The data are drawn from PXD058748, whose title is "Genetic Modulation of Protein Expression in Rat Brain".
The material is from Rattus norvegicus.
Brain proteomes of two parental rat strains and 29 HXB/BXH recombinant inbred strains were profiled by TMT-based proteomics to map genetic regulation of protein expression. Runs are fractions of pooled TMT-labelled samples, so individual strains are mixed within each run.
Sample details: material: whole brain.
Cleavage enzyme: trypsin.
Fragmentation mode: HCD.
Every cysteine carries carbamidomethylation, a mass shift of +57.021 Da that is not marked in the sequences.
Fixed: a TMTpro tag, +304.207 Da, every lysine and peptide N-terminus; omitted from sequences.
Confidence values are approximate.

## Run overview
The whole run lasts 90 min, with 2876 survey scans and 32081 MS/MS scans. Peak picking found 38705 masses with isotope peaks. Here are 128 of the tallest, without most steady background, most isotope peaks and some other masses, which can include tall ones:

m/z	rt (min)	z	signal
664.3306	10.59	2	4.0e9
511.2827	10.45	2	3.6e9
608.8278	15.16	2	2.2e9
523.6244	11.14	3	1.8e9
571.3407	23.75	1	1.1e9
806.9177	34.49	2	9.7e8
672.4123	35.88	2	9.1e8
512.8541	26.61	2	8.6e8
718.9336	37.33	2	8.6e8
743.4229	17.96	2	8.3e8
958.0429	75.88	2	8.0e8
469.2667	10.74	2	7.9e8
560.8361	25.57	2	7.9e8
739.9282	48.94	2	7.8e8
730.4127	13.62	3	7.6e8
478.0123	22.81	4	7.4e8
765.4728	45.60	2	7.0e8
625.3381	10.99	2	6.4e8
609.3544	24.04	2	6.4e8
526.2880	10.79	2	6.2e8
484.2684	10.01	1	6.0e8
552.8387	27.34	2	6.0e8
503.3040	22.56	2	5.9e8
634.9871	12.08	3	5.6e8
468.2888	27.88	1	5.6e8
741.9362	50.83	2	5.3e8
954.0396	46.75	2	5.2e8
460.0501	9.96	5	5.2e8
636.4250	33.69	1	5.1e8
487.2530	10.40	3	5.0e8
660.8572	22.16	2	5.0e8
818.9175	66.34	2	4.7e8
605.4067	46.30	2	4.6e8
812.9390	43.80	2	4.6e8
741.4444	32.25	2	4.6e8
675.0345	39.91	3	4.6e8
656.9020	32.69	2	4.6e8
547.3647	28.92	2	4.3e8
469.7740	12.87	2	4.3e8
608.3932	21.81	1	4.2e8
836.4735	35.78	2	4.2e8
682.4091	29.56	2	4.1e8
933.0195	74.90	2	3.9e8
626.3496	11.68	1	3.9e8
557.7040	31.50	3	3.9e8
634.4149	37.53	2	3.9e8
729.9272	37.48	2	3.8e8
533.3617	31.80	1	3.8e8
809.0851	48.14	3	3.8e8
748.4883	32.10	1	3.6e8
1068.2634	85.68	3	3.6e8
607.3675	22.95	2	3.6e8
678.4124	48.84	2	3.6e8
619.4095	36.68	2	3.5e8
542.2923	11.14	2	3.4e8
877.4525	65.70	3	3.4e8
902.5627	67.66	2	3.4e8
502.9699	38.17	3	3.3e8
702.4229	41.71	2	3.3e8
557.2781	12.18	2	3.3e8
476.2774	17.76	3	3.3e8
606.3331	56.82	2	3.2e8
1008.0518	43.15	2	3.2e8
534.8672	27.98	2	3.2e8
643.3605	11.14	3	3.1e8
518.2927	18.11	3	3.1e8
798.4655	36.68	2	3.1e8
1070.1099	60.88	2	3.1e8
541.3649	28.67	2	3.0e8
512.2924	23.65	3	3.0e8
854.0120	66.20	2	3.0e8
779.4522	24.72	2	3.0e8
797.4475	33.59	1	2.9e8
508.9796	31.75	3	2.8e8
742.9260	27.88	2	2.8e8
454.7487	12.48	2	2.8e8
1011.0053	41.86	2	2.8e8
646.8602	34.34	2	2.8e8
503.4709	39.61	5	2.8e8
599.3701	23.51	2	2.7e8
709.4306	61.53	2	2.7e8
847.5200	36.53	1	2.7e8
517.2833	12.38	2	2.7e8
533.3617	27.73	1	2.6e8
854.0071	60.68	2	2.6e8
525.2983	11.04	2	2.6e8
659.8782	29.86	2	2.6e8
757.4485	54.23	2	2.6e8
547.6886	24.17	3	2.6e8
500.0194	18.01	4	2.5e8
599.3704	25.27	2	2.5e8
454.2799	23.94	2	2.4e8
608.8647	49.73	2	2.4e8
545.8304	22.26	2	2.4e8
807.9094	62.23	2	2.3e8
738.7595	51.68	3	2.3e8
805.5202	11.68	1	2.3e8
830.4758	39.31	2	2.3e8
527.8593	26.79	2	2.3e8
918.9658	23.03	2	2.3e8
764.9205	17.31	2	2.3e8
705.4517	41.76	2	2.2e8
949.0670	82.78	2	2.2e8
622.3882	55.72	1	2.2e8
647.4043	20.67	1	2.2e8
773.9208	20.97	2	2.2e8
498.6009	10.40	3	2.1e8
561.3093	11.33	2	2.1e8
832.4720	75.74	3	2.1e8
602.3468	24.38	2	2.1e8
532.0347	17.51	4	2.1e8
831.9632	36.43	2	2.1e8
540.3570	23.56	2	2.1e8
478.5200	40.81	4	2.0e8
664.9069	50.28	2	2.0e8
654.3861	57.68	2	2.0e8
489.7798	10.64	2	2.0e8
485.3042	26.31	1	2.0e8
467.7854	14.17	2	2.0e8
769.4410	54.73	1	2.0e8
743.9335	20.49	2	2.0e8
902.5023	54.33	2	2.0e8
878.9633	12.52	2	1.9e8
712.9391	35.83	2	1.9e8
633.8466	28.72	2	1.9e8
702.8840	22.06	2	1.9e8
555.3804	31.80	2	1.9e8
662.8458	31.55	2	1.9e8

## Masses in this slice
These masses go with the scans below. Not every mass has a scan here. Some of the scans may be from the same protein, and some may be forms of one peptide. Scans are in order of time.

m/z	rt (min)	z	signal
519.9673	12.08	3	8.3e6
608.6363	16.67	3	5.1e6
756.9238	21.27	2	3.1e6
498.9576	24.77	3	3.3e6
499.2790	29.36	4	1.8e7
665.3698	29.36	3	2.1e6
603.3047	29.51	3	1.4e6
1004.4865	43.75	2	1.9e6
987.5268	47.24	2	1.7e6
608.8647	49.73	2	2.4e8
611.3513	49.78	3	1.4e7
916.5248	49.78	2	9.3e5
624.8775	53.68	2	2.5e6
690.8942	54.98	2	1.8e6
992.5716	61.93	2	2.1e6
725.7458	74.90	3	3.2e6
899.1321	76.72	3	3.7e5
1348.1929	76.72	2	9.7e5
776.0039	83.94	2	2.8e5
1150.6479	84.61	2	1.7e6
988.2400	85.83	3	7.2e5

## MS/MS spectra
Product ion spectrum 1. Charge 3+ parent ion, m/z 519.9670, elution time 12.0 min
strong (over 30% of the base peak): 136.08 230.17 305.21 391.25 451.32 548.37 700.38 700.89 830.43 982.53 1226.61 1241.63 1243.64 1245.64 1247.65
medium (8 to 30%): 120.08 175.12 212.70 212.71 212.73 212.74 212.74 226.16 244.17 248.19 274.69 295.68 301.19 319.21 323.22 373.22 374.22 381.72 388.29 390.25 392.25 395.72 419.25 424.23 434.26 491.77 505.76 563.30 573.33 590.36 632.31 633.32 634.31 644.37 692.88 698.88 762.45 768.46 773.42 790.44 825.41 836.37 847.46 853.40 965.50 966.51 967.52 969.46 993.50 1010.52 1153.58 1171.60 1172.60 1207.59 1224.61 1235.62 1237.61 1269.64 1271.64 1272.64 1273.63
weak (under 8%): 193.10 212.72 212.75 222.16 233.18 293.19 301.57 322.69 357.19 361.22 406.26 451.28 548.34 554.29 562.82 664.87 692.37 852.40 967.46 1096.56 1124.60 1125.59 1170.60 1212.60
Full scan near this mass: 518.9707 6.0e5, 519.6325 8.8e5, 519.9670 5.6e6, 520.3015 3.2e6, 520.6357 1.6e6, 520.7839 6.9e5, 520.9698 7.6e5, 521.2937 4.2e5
Suggested sequence: ERAEGYPK, very high
From: Alpha-N-acetylgalactosaminidase (Naga, Q66H12)
Annotated peaks: 136.08 (imm Y), 274.69 (y2²⁺), 295.68 (b2²⁺), 305.21 (whole tag), 322.69 (b3-NH3²⁺), 357.19 (internal RAE), 395.72 (b4²⁺), 406.26 (a1), 424.23 (b5²⁺), 434.26 (b1), 451.32 (y1), 505.76 (b6²⁺), 548.37 (y2), 554.29 (b7²⁺), 562.82 (y7²⁺), 573.33 (b2-NH3), 590.36 (b2), 644.37 (b3-NH3), 762.45 (a4), 768.46 (y4), 773.42 (b4-NH3), 790.44 (b4), 830.43 (b5-NH3), 847.46 (b5), 982.53 (a6), 993.50 (b6-NH3), 1010.52 (b6)

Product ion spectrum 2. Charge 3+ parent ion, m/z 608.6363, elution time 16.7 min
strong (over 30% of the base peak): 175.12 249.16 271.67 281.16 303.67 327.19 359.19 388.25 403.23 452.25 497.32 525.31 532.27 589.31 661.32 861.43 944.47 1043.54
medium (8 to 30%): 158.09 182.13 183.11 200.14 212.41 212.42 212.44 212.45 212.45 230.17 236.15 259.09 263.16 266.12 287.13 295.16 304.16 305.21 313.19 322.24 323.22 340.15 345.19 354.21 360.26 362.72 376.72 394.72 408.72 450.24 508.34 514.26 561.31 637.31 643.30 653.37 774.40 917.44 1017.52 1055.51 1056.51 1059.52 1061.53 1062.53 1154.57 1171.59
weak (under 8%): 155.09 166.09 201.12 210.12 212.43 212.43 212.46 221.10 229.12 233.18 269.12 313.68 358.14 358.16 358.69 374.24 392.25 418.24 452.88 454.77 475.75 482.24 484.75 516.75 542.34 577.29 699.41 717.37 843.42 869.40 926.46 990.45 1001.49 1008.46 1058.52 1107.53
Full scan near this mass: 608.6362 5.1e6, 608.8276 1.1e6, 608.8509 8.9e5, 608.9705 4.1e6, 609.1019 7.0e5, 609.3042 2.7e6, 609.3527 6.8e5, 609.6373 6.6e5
Suggested sequence: M[+15.9949]HQVM[+15.9949]SIEEVER, very high
From: Charged multivesicular body protein 6 (Chmp6, A0A8I6AQ75)
Annotated peaks: 158.09 (y1-NH3), 175.12 (y1), 287.13 (y2-NH3), 295.16 (b2²⁺), 304.16 (y2), 305.21 (whole tag), 340.15 (internal EEV-H2O), 358.16 (internal EEV), 359.19 (b3²⁺), 403.23 (y3), 408.72 (b4²⁺), 452.25 (b1), 482.24 (b5²⁺), 514.26 (y4-H2O), 516.75 (b6-H2O²⁺), 525.31 (b2-CH4SO), 532.27 (y4), 561.31 (a2), 589.31 (b2), 643.30 (y5-H2O), 653.37 (b3-CH4SO), 661.32 (y5), 717.37 (b3), 774.40 (y6), 843.42 (y7-H2O), 861.43 (y7), 944.47 (y8-CH4SO), 990.45 (y8-H2O), 1008.46 (y8), 1043.54 (y9-CH4SO), 1107.53 (y9), 1171.59 (y10-CH4SO)

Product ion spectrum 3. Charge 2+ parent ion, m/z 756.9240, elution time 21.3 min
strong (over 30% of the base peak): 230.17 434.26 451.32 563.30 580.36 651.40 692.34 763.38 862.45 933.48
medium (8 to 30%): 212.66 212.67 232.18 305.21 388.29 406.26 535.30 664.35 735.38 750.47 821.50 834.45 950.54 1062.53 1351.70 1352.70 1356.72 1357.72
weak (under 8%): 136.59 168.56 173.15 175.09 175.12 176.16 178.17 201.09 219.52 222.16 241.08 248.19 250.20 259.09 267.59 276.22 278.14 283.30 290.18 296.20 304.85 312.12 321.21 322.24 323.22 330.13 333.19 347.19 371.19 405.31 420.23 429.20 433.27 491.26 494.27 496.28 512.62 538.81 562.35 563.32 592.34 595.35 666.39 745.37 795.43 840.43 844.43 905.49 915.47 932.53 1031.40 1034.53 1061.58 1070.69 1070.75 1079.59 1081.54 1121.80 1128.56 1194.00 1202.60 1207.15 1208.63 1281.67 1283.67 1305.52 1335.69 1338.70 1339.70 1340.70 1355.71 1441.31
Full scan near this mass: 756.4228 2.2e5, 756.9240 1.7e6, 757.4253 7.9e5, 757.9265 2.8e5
Suggested sequence: EEEAVAEK, very high
From: Microtubule-associated protein 9 (Map9, D3ZAG3)
Annotated peaks: 201.09 (internal EA), 241.08 (internal EE-H2O), 259.09 (internal EE), 305.21 (whole tag), 312.12 (internal EEA-H2O), 330.13 (internal EEA), 371.19 (internal EAVA), 406.26 (a1), 429.20 (internal EEAV), 434.26 (b1), 451.32 (y1), 535.30 (a2), 562.35 (y2-H2O), 563.30 (b2), 580.36 (y2), 651.40 (y3), 664.35 (a3), 692.34 (b3), 735.38 (a4), 745.37 (b4-H2O), 750.47 (y4), 763.38 (b4), 821.50 (y5), 834.45 (a5), 844.43 (b5-H2O), 862.45 (b5), 905.49 (a6), 915.47 (b6-H2O), 932.53 (y6-H2O), 933.48 (b6), 950.54 (y6), 1034.53 (a7), 1061.58 (y7-H2O), 1062.53 (b7), 1079.59 (y7)

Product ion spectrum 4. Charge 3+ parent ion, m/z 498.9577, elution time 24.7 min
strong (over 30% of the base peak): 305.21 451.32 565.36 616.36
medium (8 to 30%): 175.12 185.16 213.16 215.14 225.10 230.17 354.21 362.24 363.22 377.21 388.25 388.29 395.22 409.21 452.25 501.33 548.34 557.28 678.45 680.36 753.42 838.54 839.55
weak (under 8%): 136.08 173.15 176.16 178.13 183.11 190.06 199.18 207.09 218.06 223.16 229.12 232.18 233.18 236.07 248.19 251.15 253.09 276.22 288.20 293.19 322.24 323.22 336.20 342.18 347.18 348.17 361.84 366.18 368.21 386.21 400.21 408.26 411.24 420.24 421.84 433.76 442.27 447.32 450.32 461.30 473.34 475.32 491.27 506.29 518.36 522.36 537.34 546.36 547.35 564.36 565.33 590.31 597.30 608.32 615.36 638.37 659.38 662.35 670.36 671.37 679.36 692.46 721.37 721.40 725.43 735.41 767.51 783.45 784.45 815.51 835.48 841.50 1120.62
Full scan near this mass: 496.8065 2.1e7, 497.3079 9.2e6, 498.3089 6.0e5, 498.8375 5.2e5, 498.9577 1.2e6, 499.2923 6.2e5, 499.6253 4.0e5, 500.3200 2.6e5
Suggested sequence: M[+15.9949]LDHLNK, very high
From: Liprin-alpha-3 (Ppfia3, Q91Z79)
Annotated peaks: 305.21 (whole tag), 366.18 (internal LDH), 400.21 (b4-H2O²⁺), 408.26 (y4²⁺), 409.21 (b4²⁺), 451.32 (y1), 452.25 (b1), 501.33 (b2-CH4SO), 537.34 (a2), 547.35 (y2-H2O), 548.34 (y2-NH3), 565.33 (b2), 565.36 (y2), 616.36 (b3-CH4SO), 662.35 (b3-H2O), 678.45 (y3), 680.36 (b3), 753.42 (b4-CH4SO), 815.51 (y4)

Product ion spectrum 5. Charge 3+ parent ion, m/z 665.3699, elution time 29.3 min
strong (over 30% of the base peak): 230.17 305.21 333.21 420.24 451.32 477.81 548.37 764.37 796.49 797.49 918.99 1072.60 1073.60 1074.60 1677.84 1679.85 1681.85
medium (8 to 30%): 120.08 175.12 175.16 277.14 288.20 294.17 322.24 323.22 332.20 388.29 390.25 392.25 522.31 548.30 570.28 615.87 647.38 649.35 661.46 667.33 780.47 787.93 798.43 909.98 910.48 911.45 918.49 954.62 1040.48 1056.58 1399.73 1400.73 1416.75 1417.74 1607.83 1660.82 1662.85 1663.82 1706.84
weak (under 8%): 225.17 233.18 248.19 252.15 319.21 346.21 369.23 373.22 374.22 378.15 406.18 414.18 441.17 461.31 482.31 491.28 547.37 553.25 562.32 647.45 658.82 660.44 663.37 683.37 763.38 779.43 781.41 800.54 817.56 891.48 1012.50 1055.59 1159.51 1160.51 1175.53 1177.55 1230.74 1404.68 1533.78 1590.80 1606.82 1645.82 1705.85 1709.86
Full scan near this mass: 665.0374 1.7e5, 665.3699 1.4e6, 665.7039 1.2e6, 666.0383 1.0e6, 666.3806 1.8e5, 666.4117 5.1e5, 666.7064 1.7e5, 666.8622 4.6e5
Suggested sequence: DQTDFEHRIPK, very high
From: ATP-dependent 6-phosphofructokinase (Pfkm, A0A0G2KBC7)
Annotated peaks: 120.08 (imm F), 305.21 (whole tag), 392.25 (a1), 414.18 (internal FEH), 420.24 (b1), 451.32 (y1), 477.81 (y5²⁺), 548.30 (b2), 548.37 (y2), 570.28 (internal FEHR), 615.87 (y7²⁺), 649.35 (b3), 658.82 (b8-NH3²⁺), 661.46 (y3), 667.33 (b8²⁺), 764.37 (b4), 779.43 (y10-NH3²⁺), 787.93 (y10²⁺), 800.54 (y4-NH3), 817.56 (y4), 911.45 (b5), 954.62 (y5), 1040.48 (b6), 1160.51 (b7-NH3), 1177.55 (b7), 1230.74 (y7)

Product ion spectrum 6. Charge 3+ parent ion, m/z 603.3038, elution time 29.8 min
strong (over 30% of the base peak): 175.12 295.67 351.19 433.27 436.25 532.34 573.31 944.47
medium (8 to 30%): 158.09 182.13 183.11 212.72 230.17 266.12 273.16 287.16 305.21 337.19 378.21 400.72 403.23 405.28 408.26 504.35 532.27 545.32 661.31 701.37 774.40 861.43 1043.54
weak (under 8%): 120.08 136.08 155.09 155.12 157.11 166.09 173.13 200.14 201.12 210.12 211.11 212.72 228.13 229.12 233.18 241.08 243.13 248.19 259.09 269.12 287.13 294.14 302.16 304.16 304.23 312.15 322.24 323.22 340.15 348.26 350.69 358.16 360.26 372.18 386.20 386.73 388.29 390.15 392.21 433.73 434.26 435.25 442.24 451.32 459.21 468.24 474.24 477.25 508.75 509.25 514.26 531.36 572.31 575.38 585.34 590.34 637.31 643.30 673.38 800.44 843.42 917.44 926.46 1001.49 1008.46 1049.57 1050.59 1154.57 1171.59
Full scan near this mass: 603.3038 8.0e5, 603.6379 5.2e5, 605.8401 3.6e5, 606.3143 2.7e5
Relative to scan 2, this peptide measures about 16.00 Da lighter. Recurring here: scan 2's y1, y2, y3, y4, y5, y6, y7 and y8. Shifted by that mass, divided by the ion's charge: that scan's b1 to 436.25, b2 to 573.31, b2²⁺ to 287.16, b3 to 701.37, b3²⁺ to 351.19.
Suggested sequence: MHQVM[+15.9949]SIEEVER, very high
From: Charged multivesicular body protein 6 (Chmp6, A0A8I6AQ75)
Annotated peaks: 157.11 (y1-H2O), 158.09 (y1-NH3), 173.13 (internal SI-CO), 175.12 (y1), 183.11 (internal SI-H2O), 200.14 (internal QV-CO), 201.12 (internal SI), 211.11 (internal EV-H2O), 228.13 (internal QV), 229.12 (internal EV), 241.08 (internal EE-H2O), 243.13 (internal IE), 259.09 (internal EE), 266.12 (internal HQ), 287.13 (y2-NH3), 287.16 (b2²⁺), 304.16 (y2), 305.21 (whole tag), 340.15 (internal EEV-H2O), 351.19 (b3²⁺), 358.16 (internal EEV), 372.18 (internal IEE), 386.20 (y3-NH3), 392.21 (b4-NH3²⁺), 400.72 (b4²⁺), 403.23 (y3), 408.26 (a1), 436.25 (b1), 459.21 (internal SIEE), 474.24 (b5²⁺), 508.75 (b6-H2O²⁺), 514.26 (y4-H2O), 532.27 (y4), 545.32 (a2), 573.31 (b2), 643.30 (y5-H2O), 661.31 (y5), 673.38 (a3), 701.37 (b3), 774.40 (y6), 800.44 (b4), 843.42 (y7-H2O), 861.43 (y7), 944.47 (y8-CH4SO), 1008.46 (y8), 1043.54 (y9-CH4SO), 1171.59 (y10-CH4SO)

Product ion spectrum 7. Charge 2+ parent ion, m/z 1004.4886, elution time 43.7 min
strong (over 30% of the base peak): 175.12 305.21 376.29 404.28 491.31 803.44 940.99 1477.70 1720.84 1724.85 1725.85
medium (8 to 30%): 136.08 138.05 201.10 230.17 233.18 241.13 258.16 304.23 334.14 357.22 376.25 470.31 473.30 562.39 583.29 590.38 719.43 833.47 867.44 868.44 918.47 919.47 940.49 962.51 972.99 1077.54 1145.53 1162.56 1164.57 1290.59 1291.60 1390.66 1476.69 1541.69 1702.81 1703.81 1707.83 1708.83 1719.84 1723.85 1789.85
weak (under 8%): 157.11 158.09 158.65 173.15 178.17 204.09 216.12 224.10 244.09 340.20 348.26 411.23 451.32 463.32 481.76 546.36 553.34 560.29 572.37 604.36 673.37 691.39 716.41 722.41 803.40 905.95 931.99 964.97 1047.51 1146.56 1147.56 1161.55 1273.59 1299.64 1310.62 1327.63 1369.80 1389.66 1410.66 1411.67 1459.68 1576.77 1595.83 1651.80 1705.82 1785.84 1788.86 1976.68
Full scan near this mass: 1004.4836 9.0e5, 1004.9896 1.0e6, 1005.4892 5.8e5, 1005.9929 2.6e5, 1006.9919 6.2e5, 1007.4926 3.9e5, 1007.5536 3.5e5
Suggested sequence: VSVENEDSYM[+15.9949]LVM[+15.9949]R, high
From: Phosphatidylinositol 5-phosphate 4-kinase type-2 gamma (Pip4k2c, A6HQT5)
Annotated peaks: 136.08 (imm Y), 157.11 (y1-H2O), 158.09 (y1-NH3), 175.12 (y1), 258.16 (y2-CH4SO), 305.21 (whole tag), 357.22 (y3-CH4SO), 376.29 (a1), 404.28 (b1), 463.32 (a2), 470.31 (y4-CH4SO), 473.30 (b2-H2O), 491.31 (b2), 562.39 (a3), 572.37 (b3-H2O), 590.38 (b3), 719.43 (b4), 833.47 (b5), 867.44 (y7-CH4SO), 962.51 (b6), 1077.54 (b7), 1146.56 (b8-H2O), 1147.56 (b8-H2O 13C), 1164.57 (b8), 1299.64 (a9), 1327.63 (b9), 1410.66 (b10-CH4SO), 1411.67 (b10-CH4SO 13C)

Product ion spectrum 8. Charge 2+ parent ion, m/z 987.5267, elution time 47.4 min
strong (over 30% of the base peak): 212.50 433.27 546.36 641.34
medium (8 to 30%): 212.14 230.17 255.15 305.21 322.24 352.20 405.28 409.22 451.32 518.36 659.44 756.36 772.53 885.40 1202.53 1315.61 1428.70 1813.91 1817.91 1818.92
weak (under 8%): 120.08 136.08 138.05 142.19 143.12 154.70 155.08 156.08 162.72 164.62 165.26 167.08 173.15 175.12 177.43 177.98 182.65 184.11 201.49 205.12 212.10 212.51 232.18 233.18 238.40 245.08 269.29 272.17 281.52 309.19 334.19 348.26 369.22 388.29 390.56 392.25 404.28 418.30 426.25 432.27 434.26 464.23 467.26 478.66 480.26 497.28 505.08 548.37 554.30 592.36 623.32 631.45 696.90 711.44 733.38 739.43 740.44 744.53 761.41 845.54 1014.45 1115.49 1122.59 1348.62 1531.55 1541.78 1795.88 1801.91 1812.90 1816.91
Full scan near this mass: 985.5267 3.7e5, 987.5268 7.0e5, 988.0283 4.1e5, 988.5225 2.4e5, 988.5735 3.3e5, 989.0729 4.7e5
Suggested sequence: QILLSTEEDSGAGPPR, very high
From: Rho guanine nucleotide exchange factor 1 (Arhgef1, A0A0G2JU01)
Annotated peaks: 155.08 (internal GP), 175.12 (y1), 245.08 (internal ED), 255.15 (y2-NH3), 272.17 (y2), 305.21 (whole tag), 352.20 (y3-NH3), 369.22 (y3), 405.28 (a1), 409.22 (y4-NH3), 426.25 (y4), 433.27 (b1), 480.26 (y5-NH3), 497.28 (y5), 518.36 (a2), 546.36 (b2), 554.30 (y6), 623.32 (y7-H2O), 631.45 (a3), 641.34 (y7), 659.44 (b3), 744.53 (a4), 756.36 (y8), 772.53 (b4), 885.40 (y9), 1014.45 (y10), 1115.49 (y11), 1202.53 (y12), 1315.61 (y13), 1428.70 (y14), 1541.78 (y15)

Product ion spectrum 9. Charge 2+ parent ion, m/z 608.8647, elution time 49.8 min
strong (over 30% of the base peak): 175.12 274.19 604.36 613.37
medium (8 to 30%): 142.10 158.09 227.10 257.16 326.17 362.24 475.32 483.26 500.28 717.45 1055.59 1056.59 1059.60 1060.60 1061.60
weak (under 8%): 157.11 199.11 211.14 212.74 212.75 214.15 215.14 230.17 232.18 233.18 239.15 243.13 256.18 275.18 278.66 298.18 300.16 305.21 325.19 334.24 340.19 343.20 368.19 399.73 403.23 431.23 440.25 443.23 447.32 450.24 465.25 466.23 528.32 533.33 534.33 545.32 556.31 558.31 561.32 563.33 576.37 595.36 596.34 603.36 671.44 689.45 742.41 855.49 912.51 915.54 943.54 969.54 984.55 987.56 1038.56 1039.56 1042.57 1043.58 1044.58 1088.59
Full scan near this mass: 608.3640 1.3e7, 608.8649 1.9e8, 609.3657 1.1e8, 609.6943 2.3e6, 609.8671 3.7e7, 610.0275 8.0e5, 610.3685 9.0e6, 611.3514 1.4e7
Suggested sequence: GIEIPEVR, very high
From: Dihydrolipoyl dehydrogenase, mitochondrial (Dld, Q6P6R2)
Annotated peaks: 157.11 (y1-H2O), 158.09 (y1-NH3), 175.12 (y1), 199.11 (internal PE-CO), 211.14 (internal IP), 215.14 (internal IE-CO), 227.10 (internal PE), 243.13 (internal IE), 256.18 (y2-H2O), 257.16 (y2-NH3), 274.19 (y2), 305.21 (whole tag), 326.17 (internal PEV), 334.24 (a1), 340.19 (internal EIP), 362.24 (b1), 403.23 (y3), 447.32 (a2), 475.32 (b2), 483.26 (y4-NH3), 500.28 (y4), 576.37 (a3), 595.36 (y5-H2O), 596.34 (y5-NH3), 604.36 (b3), 613.37 (y5), 689.45 (a4), 717.45 (b4), 742.41 (y6), 855.49 (y7), 915.54 (a6), 943.54 (b6)

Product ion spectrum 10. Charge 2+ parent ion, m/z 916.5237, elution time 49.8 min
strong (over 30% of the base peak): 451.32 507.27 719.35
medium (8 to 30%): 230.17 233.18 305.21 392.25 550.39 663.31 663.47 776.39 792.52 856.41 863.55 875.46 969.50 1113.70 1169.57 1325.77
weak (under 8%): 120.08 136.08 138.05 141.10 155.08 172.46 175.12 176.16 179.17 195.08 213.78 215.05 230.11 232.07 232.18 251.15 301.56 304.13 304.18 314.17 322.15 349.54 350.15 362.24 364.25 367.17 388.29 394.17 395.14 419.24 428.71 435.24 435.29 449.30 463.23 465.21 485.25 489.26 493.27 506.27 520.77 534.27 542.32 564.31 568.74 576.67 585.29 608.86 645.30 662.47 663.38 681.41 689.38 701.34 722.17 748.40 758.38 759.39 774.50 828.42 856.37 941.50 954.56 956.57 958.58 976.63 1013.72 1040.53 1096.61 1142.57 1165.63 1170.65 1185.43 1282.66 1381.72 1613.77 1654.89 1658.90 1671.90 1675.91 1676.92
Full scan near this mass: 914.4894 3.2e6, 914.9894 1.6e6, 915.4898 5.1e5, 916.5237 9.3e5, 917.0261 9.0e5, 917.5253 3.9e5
Suggested sequence: SDPDHLAELVK, very high
From: Unconventional myosin-VI (Myo6, A0A8I6ACM8)
Annotated peaks: 251.15 (internal HL), 305.21 (whole tag), 314.17 (internal LAE), 350.15 (internal PDH), 364.25 (a1), 392.25 (b1), 428.71 (b5²⁺), 451.32 (y1), 463.23 (internal PDHL), 485.25 (b6²⁺), 489.26 (b2-H2O), 507.27 (b2), 520.77 (b7²⁺), 534.27 (internal PDHLA), 550.39 (y2), 585.29 (b8²⁺), 663.31 (internal PDHLAE), 663.47 (y3), 701.34 (b4-H2O), 719.35 (b4), 774.50 (y4-H2O), 792.52 (y4), 828.42 (a5), 856.41 (b5), 863.55 (y5), 941.50 (a6), 969.50 (b6), 976.63 (y6), 1040.53 (b7), 1113.70 (y7), 1169.57 (b8), 1282.66 (b9), 1325.77 (y9), 1381.72 (b10)

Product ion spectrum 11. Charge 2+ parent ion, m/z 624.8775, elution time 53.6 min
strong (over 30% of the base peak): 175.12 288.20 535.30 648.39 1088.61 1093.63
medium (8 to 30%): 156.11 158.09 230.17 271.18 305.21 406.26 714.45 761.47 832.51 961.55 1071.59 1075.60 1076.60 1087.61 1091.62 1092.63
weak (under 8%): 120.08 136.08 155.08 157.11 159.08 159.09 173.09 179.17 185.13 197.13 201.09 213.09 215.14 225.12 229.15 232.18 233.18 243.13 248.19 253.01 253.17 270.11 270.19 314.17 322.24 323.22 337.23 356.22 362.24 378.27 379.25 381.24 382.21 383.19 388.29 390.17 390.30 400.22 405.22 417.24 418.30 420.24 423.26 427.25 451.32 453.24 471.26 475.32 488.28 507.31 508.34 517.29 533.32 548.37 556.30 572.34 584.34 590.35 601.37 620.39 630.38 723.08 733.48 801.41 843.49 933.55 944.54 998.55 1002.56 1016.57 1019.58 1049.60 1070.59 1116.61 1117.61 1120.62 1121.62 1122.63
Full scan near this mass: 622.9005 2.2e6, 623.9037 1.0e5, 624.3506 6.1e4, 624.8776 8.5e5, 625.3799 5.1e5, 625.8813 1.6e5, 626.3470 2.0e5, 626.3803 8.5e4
Suggested sequence: TEIIAELR, very high
From: Methyltransferase-like protein 5 (Mettl5, A0ABK0M4S3)
Annotated peaks: 157.11 (y1-H2O), 158.09 (y1-NH3), 173.09 (internal AE-CO), 175.12 (y1), 185.13 (internal IA), 201.09 (internal AE), 215.14 (internal EI-CO), 225.12 (internal EI-H2O), 243.13 (internal EI), 270.19 (y2-H2O), 271.18 (y2-NH3), 288.20 (y2), 305.21 (whole tag), 314.17 (internal IAE), 356.22 (internal EII), 378.27 (a1), 400.22 (y3-NH3), 406.26 (b1), 417.24 (y3), 427.25 (internal EIIA), 471.26 (y4-NH3), 488.28 (y4), 507.31 (a2), 517.29 (b2-H2O), 535.30 (b2), 584.34 (y5-NH3), 601.37 (y5), 620.39 (a3), 630.38 (b3-H2O), 648.39 (b3), 714.45 (y6), 733.48 (a4), 761.47 (b4), 832.51 (b5), 843.49 (y7), 933.55 (a6), 961.55 (b6)

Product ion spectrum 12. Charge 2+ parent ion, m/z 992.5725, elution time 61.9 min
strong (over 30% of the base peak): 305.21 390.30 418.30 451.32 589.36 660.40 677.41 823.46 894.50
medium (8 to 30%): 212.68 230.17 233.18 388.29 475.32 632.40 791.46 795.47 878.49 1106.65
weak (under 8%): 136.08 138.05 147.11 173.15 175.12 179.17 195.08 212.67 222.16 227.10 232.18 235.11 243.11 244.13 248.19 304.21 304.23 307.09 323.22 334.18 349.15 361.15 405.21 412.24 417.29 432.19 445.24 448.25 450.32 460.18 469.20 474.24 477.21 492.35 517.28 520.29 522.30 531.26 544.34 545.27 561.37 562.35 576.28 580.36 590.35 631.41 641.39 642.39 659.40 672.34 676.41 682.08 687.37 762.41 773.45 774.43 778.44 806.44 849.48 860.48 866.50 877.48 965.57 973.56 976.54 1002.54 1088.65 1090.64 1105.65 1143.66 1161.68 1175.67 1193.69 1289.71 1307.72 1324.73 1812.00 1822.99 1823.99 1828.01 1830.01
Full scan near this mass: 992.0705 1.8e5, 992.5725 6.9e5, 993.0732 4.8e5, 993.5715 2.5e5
Suggested sequence: IGNAYAVLSNPEK, very high
From: DnaJ homolog subfamily B member 14 (Dnajb14, A6HW09)
Annotated peaks: 136.08 (imm Y), 227.10 (internal PE), 235.11 (internal AY), 243.11 (internal GNA), 305.21 (whole tag), 334.18 (internal YAV), 349.15 (internal NAY), 390.30 (a1), 405.21 (internal AYAV), 418.30 (b1), 451.32 (y1), 475.32 (b2), 561.37 (a3), 562.35 (y2-H2O), 580.36 (y2), 589.36 (b3), 632.40 (a4), 642.39 (b4-H2O), 659.40 (y3-H2O), 660.40 (b4), 677.41 (y3), 773.45 (y4-H2O), 774.43 (y4-NH3), 791.46 (y4), 795.47 (a5), 806.44 (b5-NH3), 823.46 (b5), 860.48 (y5-H2O), 866.50 (a6), 877.48 (b6-NH3), 878.49 (y5), 894.50 (b6), 973.56 (y6-H2O), 976.54 (b7-NH3), 1088.65 (b8-H2O), 1090.64 (y7), 1106.65 (b8), 1143.66 (y8-H2O), 1161.68 (y8), 1175.67 (b9-H2O), 1193.69 (b9), 1289.71 (b10-H2O), 1307.72 (b10), 1324.73 (y9)

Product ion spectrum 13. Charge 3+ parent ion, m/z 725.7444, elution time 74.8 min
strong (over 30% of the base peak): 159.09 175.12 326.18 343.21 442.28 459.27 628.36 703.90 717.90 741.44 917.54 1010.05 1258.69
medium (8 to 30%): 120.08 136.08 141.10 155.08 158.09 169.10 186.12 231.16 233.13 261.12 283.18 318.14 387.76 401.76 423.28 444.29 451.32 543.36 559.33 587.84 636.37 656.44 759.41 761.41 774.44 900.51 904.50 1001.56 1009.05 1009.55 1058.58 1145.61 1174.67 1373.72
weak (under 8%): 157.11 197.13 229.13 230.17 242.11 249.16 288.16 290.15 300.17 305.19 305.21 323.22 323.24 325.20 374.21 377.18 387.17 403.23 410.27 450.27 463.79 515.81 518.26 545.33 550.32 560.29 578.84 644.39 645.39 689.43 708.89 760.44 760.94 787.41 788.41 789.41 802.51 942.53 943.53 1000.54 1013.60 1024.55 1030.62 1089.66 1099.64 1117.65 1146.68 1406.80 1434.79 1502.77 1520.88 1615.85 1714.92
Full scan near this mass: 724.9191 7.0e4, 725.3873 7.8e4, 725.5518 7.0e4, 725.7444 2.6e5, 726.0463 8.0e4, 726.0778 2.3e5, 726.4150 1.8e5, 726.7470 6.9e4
Suggested sequence: RVIEDLSGPYIWVPAR, very high
From: Disks large homolog 4 (Dlg4, P31016)
Annotated peaks: 136.08 (imm Y), 141.10 (internal PA-CO), 155.08 (internal GP), 157.11 (y1-H2O), 158.09 (y1-NH3), 159.09 (imm W), 169.10 (internal PA), 175.12 (y1), 197.13 (internal VP), 229.13 (y2-NH3), 231.16 (b1²⁺), 233.13 (internal PY-CO), 242.11 (internal SGP), 261.12 (internal PY), 300.17 (internal IW), 305.21 (whole tag), 318.14 (internal GPY), 325.20 (y3-H2O), 326.18 (y3-NH3), 343.21 (y3), 374.21 (internal PYI), 401.76 (b4²⁺), 442.28 (y4), 450.27 (b5-H2O²⁺), 459.27 (b5²⁺), 515.81 (b6²⁺), 543.36 (b2-NH3), 550.32 (b7-H2O²⁺), 559.33 (b7²⁺), 560.29 (internal PYIW), 578.84 (b8-H2O²⁺), 587.84 (b8²⁺), 628.36 (y5), 636.37 (b9²⁺), 656.44 (b3-NH3), 708.89 (b10-H2O²⁺), 717.90 (b10²⁺), 741.44 (y6), 774.44 (b11²⁺), 802.51 (b4), 900.51 (b5-NH3), 904.50 (y7), 917.54 (b5), 1001.56 (y8), 1013.60 (b6-NH3), 1030.62 (b6), 1058.58 (y9), 1089.66 (a7), 1099.64 (b7-H2O), 1117.65 (b7), 1145.61 (y10), 1146.68 (a8), 1174.67 (b8), 1258.69 (y11), 1373.72 (y12), 1406.80 (a10), 1434.79 (b10), 1502.77 (y13), 1615.85 (y14), 1714.92 (y15)

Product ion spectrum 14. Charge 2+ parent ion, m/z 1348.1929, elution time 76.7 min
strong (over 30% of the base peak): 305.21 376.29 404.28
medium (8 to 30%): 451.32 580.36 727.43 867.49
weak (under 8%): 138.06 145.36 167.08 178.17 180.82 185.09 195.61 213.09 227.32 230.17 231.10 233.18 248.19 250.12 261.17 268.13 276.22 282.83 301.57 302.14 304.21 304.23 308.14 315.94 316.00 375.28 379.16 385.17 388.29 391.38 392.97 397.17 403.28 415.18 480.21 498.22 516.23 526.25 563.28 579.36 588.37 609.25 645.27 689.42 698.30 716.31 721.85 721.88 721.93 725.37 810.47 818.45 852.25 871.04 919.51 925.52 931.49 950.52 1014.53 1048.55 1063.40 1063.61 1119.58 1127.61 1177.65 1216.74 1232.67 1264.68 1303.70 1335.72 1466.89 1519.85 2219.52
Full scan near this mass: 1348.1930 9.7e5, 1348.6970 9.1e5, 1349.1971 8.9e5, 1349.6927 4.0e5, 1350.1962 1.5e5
Suggested sequence: VPSTETEALASNLM[+15.9949]GM[+15.9949]FEK, very high
From: Rab GDP dissociation inhibitor alpha (Gdi1, P50398)
Annotated peaks: 167.08 (internal PS-H2O), 185.09 (internal PS), 213.09 (internal TE-H2O), 231.10 (internal TE), 302.14 (internal TEA), 305.21 (whole tag), 376.29 (a1), 404.28 (b1), 415.18 (internal PSTE), 451.32 (y1), 516.23 (internal PSTET), 580.36 (y2), 588.37 (b3), 645.27 (internal PSTETE), 689.42 (b4), 727.43 (y3), 810.47 (y4-CH4SO), 818.45 (b5), 867.49 (y5-CH4SO), 919.51 (b6), 931.49 (y5), 1014.53 (y6-CH4SO), 1048.55 (b7), 1119.58 (b8), 1127.61 (y7-CH4SO), 1232.67 (b9), 1303.70 (b10)

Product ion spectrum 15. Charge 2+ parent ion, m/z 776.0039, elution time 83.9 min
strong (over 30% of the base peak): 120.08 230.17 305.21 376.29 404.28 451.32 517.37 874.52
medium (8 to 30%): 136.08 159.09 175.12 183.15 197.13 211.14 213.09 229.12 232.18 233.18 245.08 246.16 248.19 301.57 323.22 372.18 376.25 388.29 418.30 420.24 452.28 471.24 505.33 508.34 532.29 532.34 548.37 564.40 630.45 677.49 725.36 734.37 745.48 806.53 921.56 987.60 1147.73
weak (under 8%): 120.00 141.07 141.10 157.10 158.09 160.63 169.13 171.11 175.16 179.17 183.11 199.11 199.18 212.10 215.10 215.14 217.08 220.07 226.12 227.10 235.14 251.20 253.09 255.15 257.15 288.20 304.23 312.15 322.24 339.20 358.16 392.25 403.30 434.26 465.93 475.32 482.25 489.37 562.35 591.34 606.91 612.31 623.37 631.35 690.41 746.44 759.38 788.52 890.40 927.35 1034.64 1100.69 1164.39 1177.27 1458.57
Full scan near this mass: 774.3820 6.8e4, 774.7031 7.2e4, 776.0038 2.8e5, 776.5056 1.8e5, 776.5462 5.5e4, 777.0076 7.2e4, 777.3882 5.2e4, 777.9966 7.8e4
Suggested sequence: VIIDELIK, very low; else VLLDEILK, very low; else VILDELLK, very low
From: RUN domain containing 1 (Rundc1, F1LVT5)
Annotated peaks for the leading candidate: 305.21 (whole tag), 358.16 (internal IDE), 376.29 (a1), 404.28 (b1), 451.32 (y1), 471.24 (internal IIDE), 489.37 (a2), 517.37 (b2), 564.40 (y2), 630.45 (b3), 677.49 (y3), 745.48 (b4), 788.52 (y4-H2O), 806.53 (y4), 874.52 (b5), 921.56 (y5), 987.60 (b6), 1034.64 (y6), 1100.69 (b7), 1147.73 (y7)

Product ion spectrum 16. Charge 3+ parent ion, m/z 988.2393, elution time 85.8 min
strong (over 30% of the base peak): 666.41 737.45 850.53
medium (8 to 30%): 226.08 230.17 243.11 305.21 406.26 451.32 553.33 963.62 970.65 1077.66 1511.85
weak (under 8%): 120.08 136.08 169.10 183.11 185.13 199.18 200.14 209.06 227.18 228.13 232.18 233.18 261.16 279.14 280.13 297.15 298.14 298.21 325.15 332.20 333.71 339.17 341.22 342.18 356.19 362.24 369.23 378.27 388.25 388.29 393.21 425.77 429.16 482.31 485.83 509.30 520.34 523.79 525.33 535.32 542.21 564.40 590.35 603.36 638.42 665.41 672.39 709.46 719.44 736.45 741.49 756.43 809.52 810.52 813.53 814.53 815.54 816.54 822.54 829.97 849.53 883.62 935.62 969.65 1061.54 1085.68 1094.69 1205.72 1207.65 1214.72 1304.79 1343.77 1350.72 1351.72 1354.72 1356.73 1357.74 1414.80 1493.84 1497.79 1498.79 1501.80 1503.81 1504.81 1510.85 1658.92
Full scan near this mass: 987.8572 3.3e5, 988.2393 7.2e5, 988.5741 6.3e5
Suggested sequence: TFLALINQVFPAEEDSKK, very high
From: Unconventional myosin-VI (Myo6, A0A8I6ACM8)
Annotated peaks: 120.08 (imm F), 169.10 (internal PA), 185.13 (internal LA), 199.18 (internal LI-CO), 200.14 (internal IN-CO), 227.18 (internal LI), 228.13 (internal IN), 243.11 (internal NQ), 261.16 (internal FL), 280.13 (internal PAE-H2O), 298.14 (internal PAE), 298.21 (internal LAL), 305.21 (whole tag), 332.20 (internal FLA), 341.22 (internal LIN), 342.18 (internal NQV), 356.19 (internal INQ), 378.27 (a1), 406.26 (b1), 451.32 (y1), 485.83 (y3²⁺), 520.34 (internal SK), 525.33 (a2), 535.32 (b2-H2O), 542.21 (internal PAEED), 553.33 (b2), 638.42 (a3), 666.41 (b3), 672.39 (y6²⁺), 709.46 (a4), 719.44 (b4-H2O), 737.45 (b4), 756.43 (y8²⁺), 822.54 (a5), 829.97 (y9²⁺), 850.53 (b5), 883.62 (y2), 935.62 (a6), 963.62 (b6), 970.65 (y3), 1077.66 (b7), 1085.68 (y4), 1205.72 (b8), 1214.72 (y5), 1304.79 (b9), 1343.77 (y6), 1414.80 (y7), 1493.84 (y8-H2O), 1511.85 (y8), 1658.92 (y9)

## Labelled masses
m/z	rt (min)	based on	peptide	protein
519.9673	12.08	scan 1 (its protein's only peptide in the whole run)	ERAEGYPK	Naga (rests on one peptide)
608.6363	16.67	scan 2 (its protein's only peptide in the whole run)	M[+15.9949]HQVM[+15.9949]SIEEVER	Chmp6 (rests on one peptide)
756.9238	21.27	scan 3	EEEAVAEK	Map9
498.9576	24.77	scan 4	M[+15.9949]LDHLNK	Ppfia3
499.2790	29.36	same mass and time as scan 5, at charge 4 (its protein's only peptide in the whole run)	DQTDFEHRIPK	Pfkm (rests on one peptide)
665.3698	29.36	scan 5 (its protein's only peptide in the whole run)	DQTDFEHRIPK	Pfkm (rests on one peptide)
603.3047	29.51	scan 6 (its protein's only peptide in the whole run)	MHQVM[+15.9949]SIEEVER	Chmp6 (rests on one peptide)
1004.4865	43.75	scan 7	VSVENEDSYM[+15.9949]LVM[+15.9949]R	Pip4k2c
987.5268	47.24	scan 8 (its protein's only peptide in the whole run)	QILLSTEEDSGAGPPR	Arhgef1 (rests on one peptide)
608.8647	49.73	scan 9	GIEIPEVR	Dld
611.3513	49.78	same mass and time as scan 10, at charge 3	SDPDHLAELVK	Myo6
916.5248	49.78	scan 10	SDPDHLAELVK	Myo6
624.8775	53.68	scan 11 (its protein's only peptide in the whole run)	TEIIAELR	Mettl5 (rests on one peptide)
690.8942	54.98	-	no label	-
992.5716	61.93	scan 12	IGNAYAVLSNPEK	Dnajb14
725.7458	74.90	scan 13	RVIEDLSGPYIWVPAR	Dlg4
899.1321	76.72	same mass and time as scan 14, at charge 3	VPSTETEALASNLM[+15.9949]GM[+15.9949]FEK	Gdi1
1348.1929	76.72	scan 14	VPSTETEALASNLM[+15.9949]GM[+15.9949]FEK	Gdi1
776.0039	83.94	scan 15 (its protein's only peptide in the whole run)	VIIDELIK (I or L uncertain)	Rundc1 (rests on one peptide)
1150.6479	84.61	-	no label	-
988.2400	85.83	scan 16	TFLALINQVFPAEEDSKK	Myo6

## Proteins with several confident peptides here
- Scans 10 and 16: 2 peptides of Unconventional myosin-VI (Myo6, A0A8I6ACM8). These scans cover residues 40-57 and 772-782 of its 1294 residues.